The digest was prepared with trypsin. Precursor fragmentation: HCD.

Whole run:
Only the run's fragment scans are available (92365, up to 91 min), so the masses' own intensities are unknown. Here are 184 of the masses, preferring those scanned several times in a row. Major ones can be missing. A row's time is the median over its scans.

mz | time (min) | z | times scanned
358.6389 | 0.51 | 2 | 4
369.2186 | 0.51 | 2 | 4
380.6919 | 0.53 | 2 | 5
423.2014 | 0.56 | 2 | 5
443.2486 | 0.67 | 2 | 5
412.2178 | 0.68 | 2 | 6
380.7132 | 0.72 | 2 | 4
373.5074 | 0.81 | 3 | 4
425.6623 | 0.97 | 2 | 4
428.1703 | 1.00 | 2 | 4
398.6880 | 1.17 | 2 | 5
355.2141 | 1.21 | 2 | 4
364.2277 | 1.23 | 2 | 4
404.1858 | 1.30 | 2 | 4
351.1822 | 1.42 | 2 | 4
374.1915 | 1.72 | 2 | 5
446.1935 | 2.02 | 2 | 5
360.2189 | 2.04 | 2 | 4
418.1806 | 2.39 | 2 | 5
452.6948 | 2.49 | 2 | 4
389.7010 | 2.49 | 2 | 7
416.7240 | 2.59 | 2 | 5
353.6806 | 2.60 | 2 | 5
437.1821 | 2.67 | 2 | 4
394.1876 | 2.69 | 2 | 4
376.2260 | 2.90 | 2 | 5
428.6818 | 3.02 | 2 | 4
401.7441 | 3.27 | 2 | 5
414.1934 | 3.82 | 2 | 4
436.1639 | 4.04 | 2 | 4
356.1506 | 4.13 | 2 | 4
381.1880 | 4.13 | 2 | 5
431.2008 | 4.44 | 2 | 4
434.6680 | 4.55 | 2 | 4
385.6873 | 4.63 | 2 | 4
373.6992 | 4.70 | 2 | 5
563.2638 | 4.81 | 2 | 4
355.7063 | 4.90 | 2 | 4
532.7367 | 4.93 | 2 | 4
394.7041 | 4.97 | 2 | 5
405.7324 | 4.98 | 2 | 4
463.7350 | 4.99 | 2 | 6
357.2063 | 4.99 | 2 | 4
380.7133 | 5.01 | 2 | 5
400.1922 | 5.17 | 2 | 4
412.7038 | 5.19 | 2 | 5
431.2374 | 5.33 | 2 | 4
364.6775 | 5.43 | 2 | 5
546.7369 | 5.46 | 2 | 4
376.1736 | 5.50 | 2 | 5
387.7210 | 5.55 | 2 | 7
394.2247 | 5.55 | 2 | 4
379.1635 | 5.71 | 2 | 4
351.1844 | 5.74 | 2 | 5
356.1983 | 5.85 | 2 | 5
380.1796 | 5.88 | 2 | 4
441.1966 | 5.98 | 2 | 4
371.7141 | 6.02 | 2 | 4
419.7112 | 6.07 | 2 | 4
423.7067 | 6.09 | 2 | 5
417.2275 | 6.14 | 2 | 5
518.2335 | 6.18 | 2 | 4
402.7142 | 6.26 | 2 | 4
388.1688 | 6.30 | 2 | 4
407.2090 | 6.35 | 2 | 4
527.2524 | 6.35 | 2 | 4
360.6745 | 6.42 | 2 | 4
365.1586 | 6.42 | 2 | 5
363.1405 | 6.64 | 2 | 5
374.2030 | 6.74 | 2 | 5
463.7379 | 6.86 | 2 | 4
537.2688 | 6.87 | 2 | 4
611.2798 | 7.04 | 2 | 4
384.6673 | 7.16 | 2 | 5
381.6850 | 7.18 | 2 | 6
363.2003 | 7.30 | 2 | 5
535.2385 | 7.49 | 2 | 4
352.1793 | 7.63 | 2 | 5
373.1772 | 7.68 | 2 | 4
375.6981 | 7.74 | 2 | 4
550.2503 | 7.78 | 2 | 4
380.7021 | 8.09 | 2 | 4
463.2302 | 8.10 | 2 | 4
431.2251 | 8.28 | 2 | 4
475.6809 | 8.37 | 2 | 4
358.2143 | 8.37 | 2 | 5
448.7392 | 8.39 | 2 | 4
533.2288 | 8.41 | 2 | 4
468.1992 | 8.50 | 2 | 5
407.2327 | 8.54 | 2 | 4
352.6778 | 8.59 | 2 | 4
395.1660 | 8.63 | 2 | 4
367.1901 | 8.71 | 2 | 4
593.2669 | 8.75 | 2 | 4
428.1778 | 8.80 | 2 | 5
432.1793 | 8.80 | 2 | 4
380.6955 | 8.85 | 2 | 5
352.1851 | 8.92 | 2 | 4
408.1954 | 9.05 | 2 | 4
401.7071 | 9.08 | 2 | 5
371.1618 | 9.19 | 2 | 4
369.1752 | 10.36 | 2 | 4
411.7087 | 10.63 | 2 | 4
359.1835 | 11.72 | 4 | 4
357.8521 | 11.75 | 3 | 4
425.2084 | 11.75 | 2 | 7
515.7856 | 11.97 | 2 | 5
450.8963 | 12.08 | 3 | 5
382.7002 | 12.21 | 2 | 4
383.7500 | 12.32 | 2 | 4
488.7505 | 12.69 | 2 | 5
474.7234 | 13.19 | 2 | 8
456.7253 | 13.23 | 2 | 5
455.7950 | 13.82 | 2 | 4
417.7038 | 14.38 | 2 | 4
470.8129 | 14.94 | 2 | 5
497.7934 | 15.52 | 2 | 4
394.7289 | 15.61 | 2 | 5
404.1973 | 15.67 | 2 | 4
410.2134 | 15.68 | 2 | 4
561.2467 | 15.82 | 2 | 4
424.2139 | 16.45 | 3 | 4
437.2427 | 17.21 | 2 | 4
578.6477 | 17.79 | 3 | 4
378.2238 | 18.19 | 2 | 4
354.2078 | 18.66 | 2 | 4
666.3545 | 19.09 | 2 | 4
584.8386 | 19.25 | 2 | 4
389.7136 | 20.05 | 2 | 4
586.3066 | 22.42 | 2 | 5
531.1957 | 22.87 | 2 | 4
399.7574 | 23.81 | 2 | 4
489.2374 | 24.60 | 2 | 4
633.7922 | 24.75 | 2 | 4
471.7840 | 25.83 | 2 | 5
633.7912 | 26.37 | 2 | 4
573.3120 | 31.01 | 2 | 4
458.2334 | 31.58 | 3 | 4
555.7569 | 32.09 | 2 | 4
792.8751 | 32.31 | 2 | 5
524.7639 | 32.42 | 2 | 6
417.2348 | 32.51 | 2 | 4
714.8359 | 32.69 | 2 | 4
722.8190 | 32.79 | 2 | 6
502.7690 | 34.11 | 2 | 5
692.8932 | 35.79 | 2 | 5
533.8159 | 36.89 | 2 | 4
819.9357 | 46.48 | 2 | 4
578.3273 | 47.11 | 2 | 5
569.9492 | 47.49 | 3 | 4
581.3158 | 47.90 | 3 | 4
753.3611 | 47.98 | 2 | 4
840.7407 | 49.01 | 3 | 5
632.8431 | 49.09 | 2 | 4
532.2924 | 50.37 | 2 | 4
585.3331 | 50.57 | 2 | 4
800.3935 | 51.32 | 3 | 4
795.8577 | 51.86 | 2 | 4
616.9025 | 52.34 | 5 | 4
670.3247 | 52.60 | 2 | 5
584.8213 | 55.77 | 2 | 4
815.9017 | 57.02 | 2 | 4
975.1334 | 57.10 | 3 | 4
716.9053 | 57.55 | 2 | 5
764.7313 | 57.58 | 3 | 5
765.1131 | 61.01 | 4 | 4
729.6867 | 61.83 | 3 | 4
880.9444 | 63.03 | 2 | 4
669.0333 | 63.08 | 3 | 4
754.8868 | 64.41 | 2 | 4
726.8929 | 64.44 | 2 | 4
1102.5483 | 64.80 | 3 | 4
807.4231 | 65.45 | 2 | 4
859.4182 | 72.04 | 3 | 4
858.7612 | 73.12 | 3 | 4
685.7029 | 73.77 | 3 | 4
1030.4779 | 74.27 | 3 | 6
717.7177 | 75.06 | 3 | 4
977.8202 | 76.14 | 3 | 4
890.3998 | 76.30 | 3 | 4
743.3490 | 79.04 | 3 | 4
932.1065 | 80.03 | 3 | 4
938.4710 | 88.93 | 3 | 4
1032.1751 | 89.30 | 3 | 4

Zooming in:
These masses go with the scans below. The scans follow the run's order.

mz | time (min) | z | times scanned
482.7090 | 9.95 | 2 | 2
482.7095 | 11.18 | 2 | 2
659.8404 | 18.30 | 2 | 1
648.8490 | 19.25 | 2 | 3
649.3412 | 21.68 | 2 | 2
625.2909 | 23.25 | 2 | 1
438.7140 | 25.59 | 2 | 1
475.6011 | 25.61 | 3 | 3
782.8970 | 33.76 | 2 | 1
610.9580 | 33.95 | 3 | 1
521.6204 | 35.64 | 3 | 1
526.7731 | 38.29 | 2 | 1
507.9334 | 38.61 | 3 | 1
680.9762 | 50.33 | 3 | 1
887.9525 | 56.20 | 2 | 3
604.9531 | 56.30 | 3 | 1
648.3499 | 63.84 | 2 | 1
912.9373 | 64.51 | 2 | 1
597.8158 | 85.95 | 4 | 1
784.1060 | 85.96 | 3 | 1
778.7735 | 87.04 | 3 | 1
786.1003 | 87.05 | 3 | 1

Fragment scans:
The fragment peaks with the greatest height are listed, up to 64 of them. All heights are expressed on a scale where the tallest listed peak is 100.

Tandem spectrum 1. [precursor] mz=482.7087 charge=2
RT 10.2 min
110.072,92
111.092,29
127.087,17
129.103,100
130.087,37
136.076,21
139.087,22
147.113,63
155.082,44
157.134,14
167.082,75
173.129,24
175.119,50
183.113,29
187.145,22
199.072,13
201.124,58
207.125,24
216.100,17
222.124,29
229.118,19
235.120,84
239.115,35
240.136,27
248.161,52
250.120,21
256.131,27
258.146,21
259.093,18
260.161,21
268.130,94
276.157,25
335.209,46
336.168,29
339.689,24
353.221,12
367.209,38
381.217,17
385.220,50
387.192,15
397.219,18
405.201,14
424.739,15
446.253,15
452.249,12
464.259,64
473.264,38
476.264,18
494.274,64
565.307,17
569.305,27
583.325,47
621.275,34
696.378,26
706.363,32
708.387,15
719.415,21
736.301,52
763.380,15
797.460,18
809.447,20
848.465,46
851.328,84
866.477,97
What it could be:
1. LDDSEEEK	99%
Fragment annotation:
129.103,y1-H2O
851.328,y7
147.113,y1
201.124,a2
736.301,y6
130.087,y1-NH3
621.275,y5
276.157,y2
258.146,y2-H2O
229.118,b2
387.192,y3-H2O
405.201,y3

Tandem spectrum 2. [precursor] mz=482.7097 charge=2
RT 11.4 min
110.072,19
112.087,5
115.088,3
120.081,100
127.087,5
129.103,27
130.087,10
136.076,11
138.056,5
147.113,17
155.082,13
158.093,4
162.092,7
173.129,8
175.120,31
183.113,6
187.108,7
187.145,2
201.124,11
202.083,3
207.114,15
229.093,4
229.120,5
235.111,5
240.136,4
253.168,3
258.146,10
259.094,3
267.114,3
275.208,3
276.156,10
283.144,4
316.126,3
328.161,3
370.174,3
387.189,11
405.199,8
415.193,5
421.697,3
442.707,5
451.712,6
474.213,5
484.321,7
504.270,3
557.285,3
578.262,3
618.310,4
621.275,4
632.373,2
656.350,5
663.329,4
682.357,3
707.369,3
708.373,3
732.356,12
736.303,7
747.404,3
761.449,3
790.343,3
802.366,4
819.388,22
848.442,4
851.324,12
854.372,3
The same precursor as scan 1. The peaks in common include that scan's b2, y1, y2, y3, y5, y6 and y7.
What it could be:
1. LDDSEEEK	99%
Fragment annotation:
129.103,y1-H2O
147.113,y1
851.324,y7
201.124,a2
387.189,y3-H2O
130.087,y1-NH3
276.156,y2
258.146,y2-H2O
405.199,y3
736.303,y6
229.120,b2
621.275,y5

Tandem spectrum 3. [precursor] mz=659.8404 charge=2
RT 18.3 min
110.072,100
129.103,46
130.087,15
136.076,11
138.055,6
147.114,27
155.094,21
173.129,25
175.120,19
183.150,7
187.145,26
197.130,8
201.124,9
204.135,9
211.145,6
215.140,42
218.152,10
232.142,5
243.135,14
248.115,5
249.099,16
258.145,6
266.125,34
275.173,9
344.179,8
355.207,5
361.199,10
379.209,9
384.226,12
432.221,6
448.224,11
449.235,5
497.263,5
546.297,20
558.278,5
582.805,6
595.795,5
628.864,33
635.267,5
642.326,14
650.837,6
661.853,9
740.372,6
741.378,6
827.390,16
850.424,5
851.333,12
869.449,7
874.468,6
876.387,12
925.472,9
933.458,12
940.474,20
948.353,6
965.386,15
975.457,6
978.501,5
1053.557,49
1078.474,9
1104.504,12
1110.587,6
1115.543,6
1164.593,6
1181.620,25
What it could be:
1. HQLITATVNDGK plus a sodium ion in place of a proton (+21.982 Da), site not determined	90%
Fragment annotation:
110.072,immonium H
1053.557,y10
129.103,y1-H2O
215.140,int. IT
266.125,b2
147.114,y1
187.145,int. IT-CO
173.129,int. TV-CO
1181.620,y11
940.474,y9
249.099,b2-NH3
827.390,y8
130.087,y1-NH3
361.199,b3-H2O
204.135,y2
379.209,b3
201.124,int. TV
197.130,int. IT-H2O
650.837,p-H2O++
1115.543,b10
1164.593,y11-NH3
582.805,y11-NH3++
248.115,b2-H2O
558.278,b10++

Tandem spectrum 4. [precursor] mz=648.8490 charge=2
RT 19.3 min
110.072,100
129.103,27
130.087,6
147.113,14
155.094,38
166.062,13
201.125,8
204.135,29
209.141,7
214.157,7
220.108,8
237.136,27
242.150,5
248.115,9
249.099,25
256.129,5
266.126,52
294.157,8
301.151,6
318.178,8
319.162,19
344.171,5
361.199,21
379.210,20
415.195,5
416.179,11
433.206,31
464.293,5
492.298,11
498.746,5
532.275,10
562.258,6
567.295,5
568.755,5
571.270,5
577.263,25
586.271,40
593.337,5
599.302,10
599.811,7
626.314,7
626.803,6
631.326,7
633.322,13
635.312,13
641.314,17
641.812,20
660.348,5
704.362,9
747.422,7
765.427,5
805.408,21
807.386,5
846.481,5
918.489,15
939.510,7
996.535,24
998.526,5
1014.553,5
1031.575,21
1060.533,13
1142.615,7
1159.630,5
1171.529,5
Against scan 3, the neutral mass is about 21.98 Da lighter. Shared peaks include scan 3's b2, b3, y1 and y2. Moved by the same mass: that scan's y8 to 805.408, y9 to 918.489, y10 to 1031.575, y11 to 1159.630.
What it could be:
1. HQLITATVNDGK	99%
Fragment annotation:
110.072,immonium H
266.126,b2
433.206,y4
204.135,y2
129.103,y1-H2O
249.099,b2-NH3
1031.575,y10
361.199,b3-H2O
805.408,y8
379.210,b3
319.162,y3
918.489,y9
147.113,y1
633.322,y6
416.179,y4-NH3
492.298,b4
532.275,y5
248.115,b2-H2O
704.362,y7
201.125,int. TV
214.157,int. QL-CO
747.422,b7-H2O
1142.615,y11-NH3
130.087,y1-NH3
301.151,y3-H2O
765.427,b7
846.481,b8-H2O
415.195,y4-H2O
593.337,b5
1014.553,y10-NH3
344.171,y7-NH3++
242.150,int. QL
1159.630,y11

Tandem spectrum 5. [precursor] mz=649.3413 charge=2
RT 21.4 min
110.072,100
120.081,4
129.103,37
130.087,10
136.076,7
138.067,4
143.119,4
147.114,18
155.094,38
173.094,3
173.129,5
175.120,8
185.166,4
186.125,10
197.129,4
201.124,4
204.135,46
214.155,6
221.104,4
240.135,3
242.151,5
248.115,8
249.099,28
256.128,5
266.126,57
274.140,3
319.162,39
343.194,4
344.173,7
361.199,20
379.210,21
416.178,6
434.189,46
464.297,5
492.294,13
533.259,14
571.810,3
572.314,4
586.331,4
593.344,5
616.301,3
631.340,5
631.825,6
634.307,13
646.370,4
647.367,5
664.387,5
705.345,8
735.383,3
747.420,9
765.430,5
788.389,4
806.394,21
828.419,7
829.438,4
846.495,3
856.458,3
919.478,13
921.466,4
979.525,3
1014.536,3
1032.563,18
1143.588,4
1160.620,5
Compared with scan 4, this peptide measures about 0.98 Da heavier. The peaks in common include that scan's b2, b3, b4, b5, b7, y1, y2 and y3. Shifted by that mass: scan 4's y4 to 434.189, y5 to 533.259, y6 to 634.307, y7 to 705.345, y8 to 806.394.
What it could be:
1. HQLITATVN[+0.9840]DGK	99%
Fragment annotation:
110.072,immonium H
266.126,b2
434.189,y4
204.135,y2
319.162,y3
129.103,y1-H2O
249.099,b2-NH3
806.394,y8
379.210,b3
361.199,b3-H2O
1032.563,y10
147.114,y1
533.259,y5
919.478,y9
634.307,y6
492.294,b4
186.125,y2-H2O
130.087,y1-NH3
747.420,b7-H2O
705.345,y7
248.115,b2-H2O
344.173,y7-H2O++
416.178,y4-H2O
214.155,int. QL-CO
1160.620,y11
242.151,int. QL
464.297,a4
256.128,int. TAT-H2O
173.129,int. TV-CO
593.344,b5
664.387,b6
765.430,b7
1143.588,y11-NH3
646.370,b6-H2O
572.314,y11-H2O++ iso1
788.389,y8-H2O
201.124,int. TV
173.094,int. TA
571.810,y11-H2O++
846.495,b8-H2O
979.525,b9
616.301,y6-H2O
274.140,int. TAT

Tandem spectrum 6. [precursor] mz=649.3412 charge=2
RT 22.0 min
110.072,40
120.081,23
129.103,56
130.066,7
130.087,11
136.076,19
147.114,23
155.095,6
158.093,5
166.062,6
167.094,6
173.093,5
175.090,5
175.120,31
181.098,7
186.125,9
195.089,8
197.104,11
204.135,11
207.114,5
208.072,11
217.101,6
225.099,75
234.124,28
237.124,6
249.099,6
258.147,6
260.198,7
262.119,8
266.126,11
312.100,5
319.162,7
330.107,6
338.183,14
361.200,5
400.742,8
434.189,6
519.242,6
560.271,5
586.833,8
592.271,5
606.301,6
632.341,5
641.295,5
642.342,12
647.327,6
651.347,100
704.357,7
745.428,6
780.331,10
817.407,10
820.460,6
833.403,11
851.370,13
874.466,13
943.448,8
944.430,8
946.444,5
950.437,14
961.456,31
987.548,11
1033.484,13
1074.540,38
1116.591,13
The same precursor as scan 5. The peaks in common include that scan's b2, y1, y2, y3 and y4.
What it could be:
1. HQLITATVN[+0.9840]DGK	80%
Fragment annotation:
129.103,y1-H2O
110.072,immonium H
147.114,y1
130.087,y1-NH3
266.126,b2
204.135,y2
186.125,y2-H2O
319.162,y3
434.189,y4
249.099,b2-NH3
361.200,b3-H2O

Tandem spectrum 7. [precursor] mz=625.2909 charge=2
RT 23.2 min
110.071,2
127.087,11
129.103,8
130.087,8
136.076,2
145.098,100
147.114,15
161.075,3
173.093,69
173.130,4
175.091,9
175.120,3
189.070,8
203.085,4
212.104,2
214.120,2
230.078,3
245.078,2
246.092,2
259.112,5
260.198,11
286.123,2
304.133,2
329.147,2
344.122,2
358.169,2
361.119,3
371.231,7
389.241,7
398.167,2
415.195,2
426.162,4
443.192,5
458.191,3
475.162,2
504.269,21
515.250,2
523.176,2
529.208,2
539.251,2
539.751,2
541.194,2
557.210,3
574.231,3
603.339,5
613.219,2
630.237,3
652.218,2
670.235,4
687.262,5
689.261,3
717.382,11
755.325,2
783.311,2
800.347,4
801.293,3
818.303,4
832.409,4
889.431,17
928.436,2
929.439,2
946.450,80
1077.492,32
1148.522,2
What it could be:
1. TAMGGDNVDEIK	99%
Fragment annotation:
145.098,a2
946.450,y9
173.093,b2
1077.492,y10
504.269,y4
889.431,y8
147.114,y1
717.382,y6
260.198,y2
175.091,int. AM-CO
189.070,int. MG
129.103,y1-H2O
130.087,y1-NH3
389.241,y3
371.231,y3-H2O
603.339,y5
832.409,y7
203.085,int. AM
230.078,int. DN
361.119,int. MGGD
458.191,int. NVDE
161.075,int. MG-CO
344.122,int. GGDN
245.078,int. DE
929.439,y9-H2O iso1
304.133,b3
246.092,int. MGG
329.147,int. DNV
928.436,y9-H2O
286.123,b3-H2O
1148.522,y11
539.751,y10++ iso1
539.251,y10++
214.120,int. NV

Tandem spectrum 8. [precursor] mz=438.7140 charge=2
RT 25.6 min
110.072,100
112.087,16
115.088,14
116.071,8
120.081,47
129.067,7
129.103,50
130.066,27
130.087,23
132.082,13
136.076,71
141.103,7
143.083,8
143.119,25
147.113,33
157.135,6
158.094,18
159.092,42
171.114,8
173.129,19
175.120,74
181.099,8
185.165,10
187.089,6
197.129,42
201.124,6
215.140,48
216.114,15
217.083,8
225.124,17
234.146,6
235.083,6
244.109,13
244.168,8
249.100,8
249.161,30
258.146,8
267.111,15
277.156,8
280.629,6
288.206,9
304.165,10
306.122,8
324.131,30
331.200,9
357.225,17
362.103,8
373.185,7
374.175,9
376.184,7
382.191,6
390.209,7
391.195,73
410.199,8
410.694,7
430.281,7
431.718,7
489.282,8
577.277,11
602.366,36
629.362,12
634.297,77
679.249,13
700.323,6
What it could be:
1. ELGWSER	90%
Fragment annotation:
634.297,y5
175.120,y1
391.195,y3
215.140,a2
159.092,immonium W
158.094,y1-NH3
225.124,b2-H2O
112.087,immonium R-NH3
577.277,y4
304.165,y2
373.185,y3-H2O
280.629,y4-NH3++

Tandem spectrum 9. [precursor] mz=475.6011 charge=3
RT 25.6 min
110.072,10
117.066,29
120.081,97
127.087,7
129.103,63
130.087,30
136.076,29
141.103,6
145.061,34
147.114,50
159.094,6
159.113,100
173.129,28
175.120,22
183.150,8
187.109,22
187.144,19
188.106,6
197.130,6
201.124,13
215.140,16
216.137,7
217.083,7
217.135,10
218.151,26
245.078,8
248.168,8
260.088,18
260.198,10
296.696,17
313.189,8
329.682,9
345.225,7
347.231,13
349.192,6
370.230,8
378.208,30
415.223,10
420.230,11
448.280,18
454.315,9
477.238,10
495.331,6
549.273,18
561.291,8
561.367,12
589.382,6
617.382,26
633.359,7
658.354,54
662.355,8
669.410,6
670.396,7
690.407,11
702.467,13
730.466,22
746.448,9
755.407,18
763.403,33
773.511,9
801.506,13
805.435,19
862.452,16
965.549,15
What it could be:
1. FPSKPLPPSEAVR	99%
Fragment annotation:
120.081,immonium F
658.354,y6
378.208,y7++
175.120,y1
755.407,y7
965.549,y9
217.135,a2
329.682,y6++
313.189,int. PSK
670.396,b6
345.225,y3
Probable co-eluting peptide: SGDELTSLK, 2+, precursor 475.24. Ions: b2 145.061, y1 147.114, b3 260.088, y2 260.198, y3 347.231, y4 448.280, y5 561.367, y6 690.407, y7 805.435, y8 862.452

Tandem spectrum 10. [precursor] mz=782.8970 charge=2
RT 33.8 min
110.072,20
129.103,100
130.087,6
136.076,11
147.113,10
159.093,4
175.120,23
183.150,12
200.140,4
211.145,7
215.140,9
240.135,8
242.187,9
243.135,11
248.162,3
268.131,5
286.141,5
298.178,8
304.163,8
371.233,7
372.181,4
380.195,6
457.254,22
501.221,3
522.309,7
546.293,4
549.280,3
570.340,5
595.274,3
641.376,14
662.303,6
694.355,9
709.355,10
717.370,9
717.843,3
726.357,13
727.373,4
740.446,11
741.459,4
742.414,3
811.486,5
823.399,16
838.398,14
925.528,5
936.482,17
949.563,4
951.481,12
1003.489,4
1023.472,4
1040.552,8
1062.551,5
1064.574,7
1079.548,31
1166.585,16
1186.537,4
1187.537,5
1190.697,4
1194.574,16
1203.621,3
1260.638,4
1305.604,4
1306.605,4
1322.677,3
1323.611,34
What it could be:
1. LEEEKIEGDSFIR	99%
Fragment annotation:
175.120,y1
936.482,y8
823.399,y7
726.357,y12++
243.135,b2
215.140,a2
694.355,y6
1064.574,y9
522.309,y4
372.181,b3
501.221,b4
717.843,y12-NH3++
Probable co-eluting peptide: GGSTGYDNAVALPAGGR, 2+, precursor 781.88. Ions: y5 457.254, y6 570.340, y7 641.376, y8 740.446, y9 811.486, y10 925.528, y11 1040.552, y12 1203.621, y13 1260.638

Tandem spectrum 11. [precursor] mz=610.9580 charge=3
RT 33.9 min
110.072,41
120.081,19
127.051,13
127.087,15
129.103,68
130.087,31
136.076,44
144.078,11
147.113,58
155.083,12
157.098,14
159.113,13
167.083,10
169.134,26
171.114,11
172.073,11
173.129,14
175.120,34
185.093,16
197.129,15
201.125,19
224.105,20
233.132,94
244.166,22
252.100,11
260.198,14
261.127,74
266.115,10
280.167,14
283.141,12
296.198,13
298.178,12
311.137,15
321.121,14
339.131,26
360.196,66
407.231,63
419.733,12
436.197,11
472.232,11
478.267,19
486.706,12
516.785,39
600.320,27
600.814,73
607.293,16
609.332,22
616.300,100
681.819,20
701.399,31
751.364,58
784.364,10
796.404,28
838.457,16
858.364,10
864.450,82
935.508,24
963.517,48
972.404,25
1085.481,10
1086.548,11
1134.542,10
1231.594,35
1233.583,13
What it could be:
1. NGPSLMPGGSHGAYMNIK	90%
Fragment annotation:
616.300,y12++
129.103,y1-H2O
147.113,y1
136.076,immonium Y
110.072,immonium H
1231.594,y12
130.087,y1-NH3
796.404,y7
339.131,b4-NH3
681.819,y13++
607.293,y12-H2O++
280.167,int. PSL-H2O
260.198,y2
298.178,int. PSL
144.078,a2
436.197,int. PGGSH
172.073,b2
252.100,b3-NH3
1134.542,y11

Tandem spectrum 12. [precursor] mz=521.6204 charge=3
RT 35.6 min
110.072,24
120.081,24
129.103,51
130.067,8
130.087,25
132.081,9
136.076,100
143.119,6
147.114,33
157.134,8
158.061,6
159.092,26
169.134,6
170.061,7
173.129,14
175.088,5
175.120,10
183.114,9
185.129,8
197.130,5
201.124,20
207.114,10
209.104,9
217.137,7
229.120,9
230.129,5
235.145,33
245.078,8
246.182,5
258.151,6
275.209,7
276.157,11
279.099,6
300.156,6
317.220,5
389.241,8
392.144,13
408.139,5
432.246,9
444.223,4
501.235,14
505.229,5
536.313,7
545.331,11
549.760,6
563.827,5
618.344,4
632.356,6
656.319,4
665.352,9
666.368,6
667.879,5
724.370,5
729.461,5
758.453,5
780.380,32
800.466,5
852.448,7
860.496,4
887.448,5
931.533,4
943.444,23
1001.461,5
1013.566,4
What it could be:
1. EVAHIFRPFVGYK	90%
Fragment annotation:
136.076,immonium Y
129.103,y1-H2O
147.114,y1
130.087,y1-NH3
110.072,immonium H
120.081,immonium F
201.124,a2
229.120,b2
300.156,b3
632.356,y10++
563.827,y9++
667.879,y11++
1013.566,y8
618.344,b11-H2O++

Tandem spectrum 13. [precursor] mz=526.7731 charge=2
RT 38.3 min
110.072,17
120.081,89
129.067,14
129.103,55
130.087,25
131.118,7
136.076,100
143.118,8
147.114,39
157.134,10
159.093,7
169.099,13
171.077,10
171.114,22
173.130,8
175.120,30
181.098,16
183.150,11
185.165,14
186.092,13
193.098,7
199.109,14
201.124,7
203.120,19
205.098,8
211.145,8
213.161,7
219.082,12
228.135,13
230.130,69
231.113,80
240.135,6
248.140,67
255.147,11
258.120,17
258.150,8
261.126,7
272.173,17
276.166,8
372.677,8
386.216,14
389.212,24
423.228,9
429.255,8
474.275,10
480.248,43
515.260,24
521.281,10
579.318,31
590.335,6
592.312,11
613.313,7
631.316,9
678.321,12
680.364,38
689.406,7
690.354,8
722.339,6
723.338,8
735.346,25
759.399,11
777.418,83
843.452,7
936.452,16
What it could be:
1. QFPTVGFEK	98%
Fragment annotation:
120.081,immonium F
777.418,y7
248.140,a2
129.103,y1-H2O
480.248,y4
147.114,y1
680.364,y6
579.318,y5
130.087,y1-NH3
389.212,y7++
759.399,y7-H2O
423.228,y3
631.316,int. PTVGFE
258.150,y2-H2O

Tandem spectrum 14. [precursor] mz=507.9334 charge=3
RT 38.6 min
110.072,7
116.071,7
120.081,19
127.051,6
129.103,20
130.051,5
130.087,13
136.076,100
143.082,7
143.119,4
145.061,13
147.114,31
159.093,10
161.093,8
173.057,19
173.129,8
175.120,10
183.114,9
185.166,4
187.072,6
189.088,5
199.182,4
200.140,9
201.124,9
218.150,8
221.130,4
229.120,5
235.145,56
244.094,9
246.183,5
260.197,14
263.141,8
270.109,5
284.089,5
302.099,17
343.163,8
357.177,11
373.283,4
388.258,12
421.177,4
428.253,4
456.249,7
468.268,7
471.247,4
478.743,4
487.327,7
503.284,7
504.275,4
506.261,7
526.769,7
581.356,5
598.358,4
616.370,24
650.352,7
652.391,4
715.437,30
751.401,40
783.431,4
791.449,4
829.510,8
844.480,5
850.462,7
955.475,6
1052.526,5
What it could be:
1. LDQLPGDMAIGHVR	90%
Fragment annotation:
357.177,b3
175.120,y1
201.124,a2
110.072,immonium H
526.769,y10++
468.268,y4
955.475,y9
1052.526,y10
229.120,b2
581.356,y5
652.391,y6
783.431,y7
Probable co-eluting peptide: DGEVENILK, 2+, precursor 508.77. Ions: y1 147.114, b2 173.057, y2 260.197, b3 302.099, y3 373.283, y4 487.327, y5 616.370, y6 715.437, y7 844.480

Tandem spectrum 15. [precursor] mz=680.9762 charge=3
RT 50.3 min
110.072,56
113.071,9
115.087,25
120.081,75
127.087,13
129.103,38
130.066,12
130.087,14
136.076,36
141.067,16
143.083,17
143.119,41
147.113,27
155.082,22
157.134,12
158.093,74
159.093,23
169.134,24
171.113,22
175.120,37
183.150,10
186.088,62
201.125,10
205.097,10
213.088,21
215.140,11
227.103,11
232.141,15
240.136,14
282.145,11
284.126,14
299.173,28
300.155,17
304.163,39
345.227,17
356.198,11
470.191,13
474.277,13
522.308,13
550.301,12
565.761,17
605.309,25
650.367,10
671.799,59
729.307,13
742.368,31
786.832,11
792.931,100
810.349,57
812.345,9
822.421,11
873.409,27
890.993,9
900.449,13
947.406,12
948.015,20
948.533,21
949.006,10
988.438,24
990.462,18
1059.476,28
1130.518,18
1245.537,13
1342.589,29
What it could be:
1. NALGIDDPDAADMHMEIGR	99%
Fragment annotation:
158.093,a2
186.088,b2
671.799,y12++
110.072,immonium H
175.120,y1
742.368,y6
1342.589,y12
1059.476,y9
299.173,b3
873.409,y7
605.309,y5
988.438,y8
1130.518,y10
565.761,y10++
345.227,y3
300.155,int. EIG
232.141,y2
284.126,int. PDA
729.307,y13++
470.191,int. PDAAD
1245.537,y11
356.198,b4
786.832,y14++
282.145,b3-NH3

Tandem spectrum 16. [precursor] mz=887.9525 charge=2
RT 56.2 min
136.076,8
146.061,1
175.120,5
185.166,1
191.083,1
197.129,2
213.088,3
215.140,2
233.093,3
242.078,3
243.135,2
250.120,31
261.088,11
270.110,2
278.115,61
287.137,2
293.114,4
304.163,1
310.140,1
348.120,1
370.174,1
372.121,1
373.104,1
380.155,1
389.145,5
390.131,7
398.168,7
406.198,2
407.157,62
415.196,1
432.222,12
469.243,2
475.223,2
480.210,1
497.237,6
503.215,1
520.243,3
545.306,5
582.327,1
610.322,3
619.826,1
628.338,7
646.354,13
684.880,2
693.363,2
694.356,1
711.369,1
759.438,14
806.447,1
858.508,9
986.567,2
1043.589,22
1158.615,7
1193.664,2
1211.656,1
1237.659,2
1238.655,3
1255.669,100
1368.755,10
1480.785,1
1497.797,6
What it could be:
1. NYELPDGQVITIGAER	99%
Fragment annotation:
1255.669,y12
407.157,b3
278.115,b2
250.120,a2
1043.589,y10
759.438,y7
646.354,y6
432.222,y4
261.088,b2-NH3
1368.755,y13
858.508,y8
136.076,immonium Y
628.338,y12++
398.168,int. PDGQ
1158.615,y11
390.131,b3-NH3
497.237,int. PDGQV
1497.797,y14
389.145,b3-H2O
175.120,y1
545.306,y5
293.114,int. YE
1238.655,y12-H2O iso1
610.322,int. PDGQVI
520.243,b4
213.088,int. PD
986.567,y9
684.880,y13++
215.140,int. IT
1237.659,y12-H2O
287.137,y2-NH3
243.135,int. EL
406.198,int. YEL
197.129,int. IT-H2O
270.110,int. PDG
503.215,b4-NH3
304.163,y2
415.196,y4-NH3
619.826,y12-NH3++

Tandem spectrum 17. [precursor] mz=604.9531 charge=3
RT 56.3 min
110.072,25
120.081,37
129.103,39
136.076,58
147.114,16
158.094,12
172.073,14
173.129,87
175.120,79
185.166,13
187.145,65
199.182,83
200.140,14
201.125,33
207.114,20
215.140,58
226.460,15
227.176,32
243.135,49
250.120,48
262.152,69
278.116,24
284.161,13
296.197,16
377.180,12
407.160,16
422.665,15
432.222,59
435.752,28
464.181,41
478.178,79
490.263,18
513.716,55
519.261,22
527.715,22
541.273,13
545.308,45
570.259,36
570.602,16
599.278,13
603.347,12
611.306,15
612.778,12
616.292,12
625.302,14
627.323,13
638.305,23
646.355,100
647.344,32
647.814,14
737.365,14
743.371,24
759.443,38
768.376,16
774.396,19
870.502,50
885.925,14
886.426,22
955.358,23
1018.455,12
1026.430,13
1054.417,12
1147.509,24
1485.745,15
Against scan 16, the neutral mass is about 37.95 Da heavier. Recurring here: that scan's b2, b3, y1, y4, y5, y6 and y7.
What it could be:
1. NYELPDGQVITIGAER and a calcium ion in place of two protons (+37.947 Da), position not fixed by the fragments	90%
Fragment annotation:
646.355,y6
175.120,y1
432.222,y4
136.076,immonium Y
250.120,a2
545.308,y5
759.443,y7
278.116,b2
638.305,y12-H2O++
955.358,b8
768.376,y14++
407.160,b3
599.278,p-NH3+++
1026.430,a9
1054.417,b9
158.094,y1-NH3

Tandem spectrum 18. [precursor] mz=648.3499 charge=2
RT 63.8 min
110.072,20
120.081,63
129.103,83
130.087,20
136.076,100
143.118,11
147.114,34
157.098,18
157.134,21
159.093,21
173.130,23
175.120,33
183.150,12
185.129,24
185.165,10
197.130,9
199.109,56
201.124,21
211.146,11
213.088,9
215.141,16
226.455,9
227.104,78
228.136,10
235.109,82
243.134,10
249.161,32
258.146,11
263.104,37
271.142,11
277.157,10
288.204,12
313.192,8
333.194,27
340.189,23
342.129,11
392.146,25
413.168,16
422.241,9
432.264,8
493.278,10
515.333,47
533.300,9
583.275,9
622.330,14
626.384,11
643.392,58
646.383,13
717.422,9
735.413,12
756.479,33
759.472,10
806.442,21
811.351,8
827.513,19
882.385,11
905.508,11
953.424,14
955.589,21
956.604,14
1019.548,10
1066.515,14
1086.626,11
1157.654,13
What it could be:
1. YLEMLLSVAEK	99%
Fragment annotation:
136.076,immonium Y
129.103,y1-H2O
147.114,y1
249.161,a2
130.087,y1-NH3
646.383,y6
258.146,y2-H2O
277.157,b2
759.472,y7
1019.548,y9
533.300,y5

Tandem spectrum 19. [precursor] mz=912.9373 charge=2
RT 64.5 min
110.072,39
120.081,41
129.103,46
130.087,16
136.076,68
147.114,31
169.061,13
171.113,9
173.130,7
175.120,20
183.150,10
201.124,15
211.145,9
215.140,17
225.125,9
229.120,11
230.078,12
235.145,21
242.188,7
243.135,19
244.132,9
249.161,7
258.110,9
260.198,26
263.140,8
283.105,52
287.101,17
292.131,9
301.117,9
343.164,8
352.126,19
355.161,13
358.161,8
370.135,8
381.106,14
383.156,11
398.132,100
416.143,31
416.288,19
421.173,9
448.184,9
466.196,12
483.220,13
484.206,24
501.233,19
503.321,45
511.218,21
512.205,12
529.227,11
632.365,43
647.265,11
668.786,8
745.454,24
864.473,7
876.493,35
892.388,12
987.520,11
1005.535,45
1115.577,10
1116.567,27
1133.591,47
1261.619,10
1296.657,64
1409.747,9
What it could be:
1. EGNDLYQEMIESGVIK	75%
Fragment annotation:
398.132,b4-H2O
136.076,immonium Y
1296.657,y11
283.105,b3-H2O
1133.591,y10
129.103,y1-H2O
1005.535,y9
503.321,y5
632.365,y6
876.493,y8
147.114,y1
416.143,b4
1116.567,y10-NH3
260.198,y2
745.454,y7
511.218,b5-H2O
501.233,a5
243.135,int. IE
416.288,y4
287.101,int. GND
215.140,int. IE-CO
130.087,y1-NH3
201.124,int. DL-CO
169.061,b2-H2O
512.205,b5-NH3
230.078,int. ND
529.227,b5
987.520,y9-H2O
229.120,int. DL
1115.577,y10-H2O
301.117,b3
258.110,int. QE
292.131,int. YQ
421.173,int. YQE
244.132,int. SGV
225.125,int. IE-H2O
1409.747,y12
343.164,int. NDL
242.188,y2-H2O

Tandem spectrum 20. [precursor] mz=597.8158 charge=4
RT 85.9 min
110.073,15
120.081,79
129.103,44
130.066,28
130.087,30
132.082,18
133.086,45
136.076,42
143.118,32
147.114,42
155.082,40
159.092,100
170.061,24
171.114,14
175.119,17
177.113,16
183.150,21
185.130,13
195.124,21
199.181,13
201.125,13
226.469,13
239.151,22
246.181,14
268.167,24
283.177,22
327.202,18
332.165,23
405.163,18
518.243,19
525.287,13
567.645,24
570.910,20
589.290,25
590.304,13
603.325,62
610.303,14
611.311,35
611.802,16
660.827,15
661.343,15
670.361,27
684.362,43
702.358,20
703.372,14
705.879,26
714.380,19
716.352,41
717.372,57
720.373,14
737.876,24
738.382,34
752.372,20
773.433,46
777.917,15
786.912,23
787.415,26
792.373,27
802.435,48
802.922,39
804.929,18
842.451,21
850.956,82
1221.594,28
What it could be:
1. WAM[+15.9949]LAVPGIIVPEALGLGNWVK, carrying a calcium ion in place of two protons (+37.947 Da) at an undetermined site	45%
2. WAM[+15.9949]LAVPGILVPEALGLGNWVK, carrying a calcium ion in place of two protons (+37.947 Da) at an undetermined site	45%
Leucine and isoleucine cannot be told apart here.
Fragment annotation (top candidate):
159.092,immonium W
850.956,y16++
603.325,y5
717.372,y13++
802.435,y15++
773.433,y7
129.103,y1-H2O
147.114,y1
611.311,y11++
130.087,y1-NH3
1221.594,y11
589.290,b5
268.167,int. AVP
332.165,int. AM[+15.9949]L
842.451,y16-NH3++
518.243,b4
405.163,b3
660.827,y12++
246.181,y2

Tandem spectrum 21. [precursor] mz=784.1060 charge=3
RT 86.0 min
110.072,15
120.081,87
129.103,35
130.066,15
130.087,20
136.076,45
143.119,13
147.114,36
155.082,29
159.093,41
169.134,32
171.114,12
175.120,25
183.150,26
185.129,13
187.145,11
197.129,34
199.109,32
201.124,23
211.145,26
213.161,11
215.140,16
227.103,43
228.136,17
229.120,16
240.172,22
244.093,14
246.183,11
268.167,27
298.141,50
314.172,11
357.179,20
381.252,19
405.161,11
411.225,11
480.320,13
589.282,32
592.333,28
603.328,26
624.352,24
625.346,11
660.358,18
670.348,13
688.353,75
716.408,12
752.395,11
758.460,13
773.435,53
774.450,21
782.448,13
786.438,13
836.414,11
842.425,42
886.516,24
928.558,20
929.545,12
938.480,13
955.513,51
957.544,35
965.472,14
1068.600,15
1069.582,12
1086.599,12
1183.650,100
What it could be:
1. WAM[+15.9949]LAVPGIIVPEALGLGNWVK	50%
2. WAM[+15.9949]LAVPGILVPEALGLGNWVK	50%
Leucine and isoleucine cannot be told apart here.
Fragment annotation (top candidate):
1183.650,y11
688.353,b6
773.435,y7
955.513,b9
298.141,int. PEA
227.103,int. PE
842.425,b8
159.093,immonium W
147.114,y1
129.103,y1-H2O
957.544,y9
197.129,int. VP
589.282,b5
199.109,int. PE-CO
169.134,int. VP-CO
155.082,int. PG
592.333,y11++
268.167,int. AVP
603.328,y5
624.352,b6-CH4SO
886.516,y8
774.450,y15-H2O++
130.087,y1-NH3
381.252,int. LAVP
660.358,a6
228.136,int. GLG
1068.600,b10
670.348,b6-H2O
185.129,int. LA
143.119,int. AV-CO
480.320,int. PGIIV
716.408,y6
1069.582,y10-NH3
1086.599,y10
171.114,int. AV
213.161,int. IV
405.161,b3
246.183,y2
411.225,int. PEAL
314.172,int. EAL

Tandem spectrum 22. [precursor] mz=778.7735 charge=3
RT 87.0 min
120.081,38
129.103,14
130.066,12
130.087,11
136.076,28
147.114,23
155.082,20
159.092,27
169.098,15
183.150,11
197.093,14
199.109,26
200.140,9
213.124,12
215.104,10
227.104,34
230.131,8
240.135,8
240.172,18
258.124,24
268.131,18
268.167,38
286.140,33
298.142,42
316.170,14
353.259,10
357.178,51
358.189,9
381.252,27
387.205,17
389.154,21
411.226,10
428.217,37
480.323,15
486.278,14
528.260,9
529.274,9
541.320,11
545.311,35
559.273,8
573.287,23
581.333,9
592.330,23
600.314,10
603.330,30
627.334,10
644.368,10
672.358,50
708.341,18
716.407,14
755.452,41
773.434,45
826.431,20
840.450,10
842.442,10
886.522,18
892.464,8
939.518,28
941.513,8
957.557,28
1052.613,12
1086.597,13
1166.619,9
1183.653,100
What it could be:
1. WAMLAVPGIIVPEALGLGNWVK	50%
2. WAMLAVPGILVPEALGLGNWVK	50%
Leucine and isoleucine cannot be told apart here.
Fragment annotation (top candidate):
1183.653,y11
672.358,b6
773.434,y7
298.142,int. PEA
268.167,int. AVP
603.330,y5
957.557,y9
939.518,b9
159.092,immonium W
381.252,int. LAVP
258.124,b2
592.330,y11++
573.287,b5
147.114,y1
826.431,b8
886.522,y8
387.205,int. AMLA
480.323,int. PGIIV
316.170,int. AML
129.103,y1-H2O
716.407,y6
1086.597,y10
130.087,y1-NH3
411.226,int. PEAL
581.333,int. PEALGL
1166.619,y11-NH3
230.131,a2

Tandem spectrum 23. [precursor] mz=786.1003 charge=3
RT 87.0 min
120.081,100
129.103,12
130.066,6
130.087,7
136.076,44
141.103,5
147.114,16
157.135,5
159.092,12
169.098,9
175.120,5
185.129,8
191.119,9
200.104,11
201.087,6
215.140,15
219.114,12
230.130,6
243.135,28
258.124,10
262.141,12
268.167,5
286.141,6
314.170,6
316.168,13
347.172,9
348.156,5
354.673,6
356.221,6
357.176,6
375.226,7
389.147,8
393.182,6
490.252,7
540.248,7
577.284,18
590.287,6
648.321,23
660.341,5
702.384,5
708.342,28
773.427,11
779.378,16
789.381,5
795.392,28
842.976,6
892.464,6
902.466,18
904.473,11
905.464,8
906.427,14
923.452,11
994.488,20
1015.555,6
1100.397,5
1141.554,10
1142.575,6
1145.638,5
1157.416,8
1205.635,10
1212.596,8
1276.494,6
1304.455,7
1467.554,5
What it could be:
1. WAMLAVPGIIVPEALGLGNWVK, carrying a sodium ion in place of a proton (+21.982 Da) at an undetermined site	20%
2. WAMLAVPGILVPEALGLGNWVK, carrying a sodium ion in place of a proton (+21.982 Da) at an undetermined site	20%
Leucine and isoleucine cannot be told apart here.
Fragment annotation (top candidate):
147.114,y1
129.103,y1-H2O
159.092,immonium W
773.427,y7
258.124,b2
1205.635,y11
130.087,y1-NH3
842.976,y16++
230.130,a2

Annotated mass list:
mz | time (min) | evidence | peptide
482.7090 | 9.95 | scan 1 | LDDSEEEK
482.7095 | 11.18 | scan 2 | LDDSEEEK
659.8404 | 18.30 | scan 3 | HQLITATVNDGK + a sodium ion in place of a proton (+21.982 Da) (site open)
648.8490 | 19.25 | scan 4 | HQLITATVNDGK
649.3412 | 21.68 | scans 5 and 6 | HQLITATVN[+0.9840]DGK
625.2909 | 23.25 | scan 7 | TAMGGDNVDEIK
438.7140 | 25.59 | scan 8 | ELGWSER
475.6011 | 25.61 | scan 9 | FPSKPLPPSEAVR
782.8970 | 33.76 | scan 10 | LEEEKIEGDSFIR
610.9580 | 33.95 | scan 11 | NGPSLMPGGSHGAYMNIK
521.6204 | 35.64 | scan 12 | EVAHIFRPFVGYK
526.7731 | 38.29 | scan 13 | QFPTVGFEK
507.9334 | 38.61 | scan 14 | LDQLPGDMAIGHVR
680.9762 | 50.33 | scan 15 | NALGIDDPDAADMHMEIGR
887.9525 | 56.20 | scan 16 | NYELPDGQVITIGAER
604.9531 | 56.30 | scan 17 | NYELPDGQVITIGAER + a calcium ion in place of two protons (+37.947 Da) (site open)
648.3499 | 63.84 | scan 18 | YLEMLLSVAEK
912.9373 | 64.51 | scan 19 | EGNDLYQEMIESGVIK (uncertain)
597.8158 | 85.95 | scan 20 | WAM[+15.9949]LAVPGIIVPEALGLGNWVK with a calcium ion in place of two protons (+37.947 Da) (unlocalised) (I or L uncertain)
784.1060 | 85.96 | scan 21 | WAM[+15.9949]LAVPGIIVPEALGLGNWVK (I or L uncertain)
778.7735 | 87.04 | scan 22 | WAMLAVPGIIVPEALGLGNWVK (I or L uncertain)
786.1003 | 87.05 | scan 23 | WAMLAVPGIIVPEALGLGNWVK plus a sodium ion in place of a proton (+21.982 Da), site not determined (only a guess)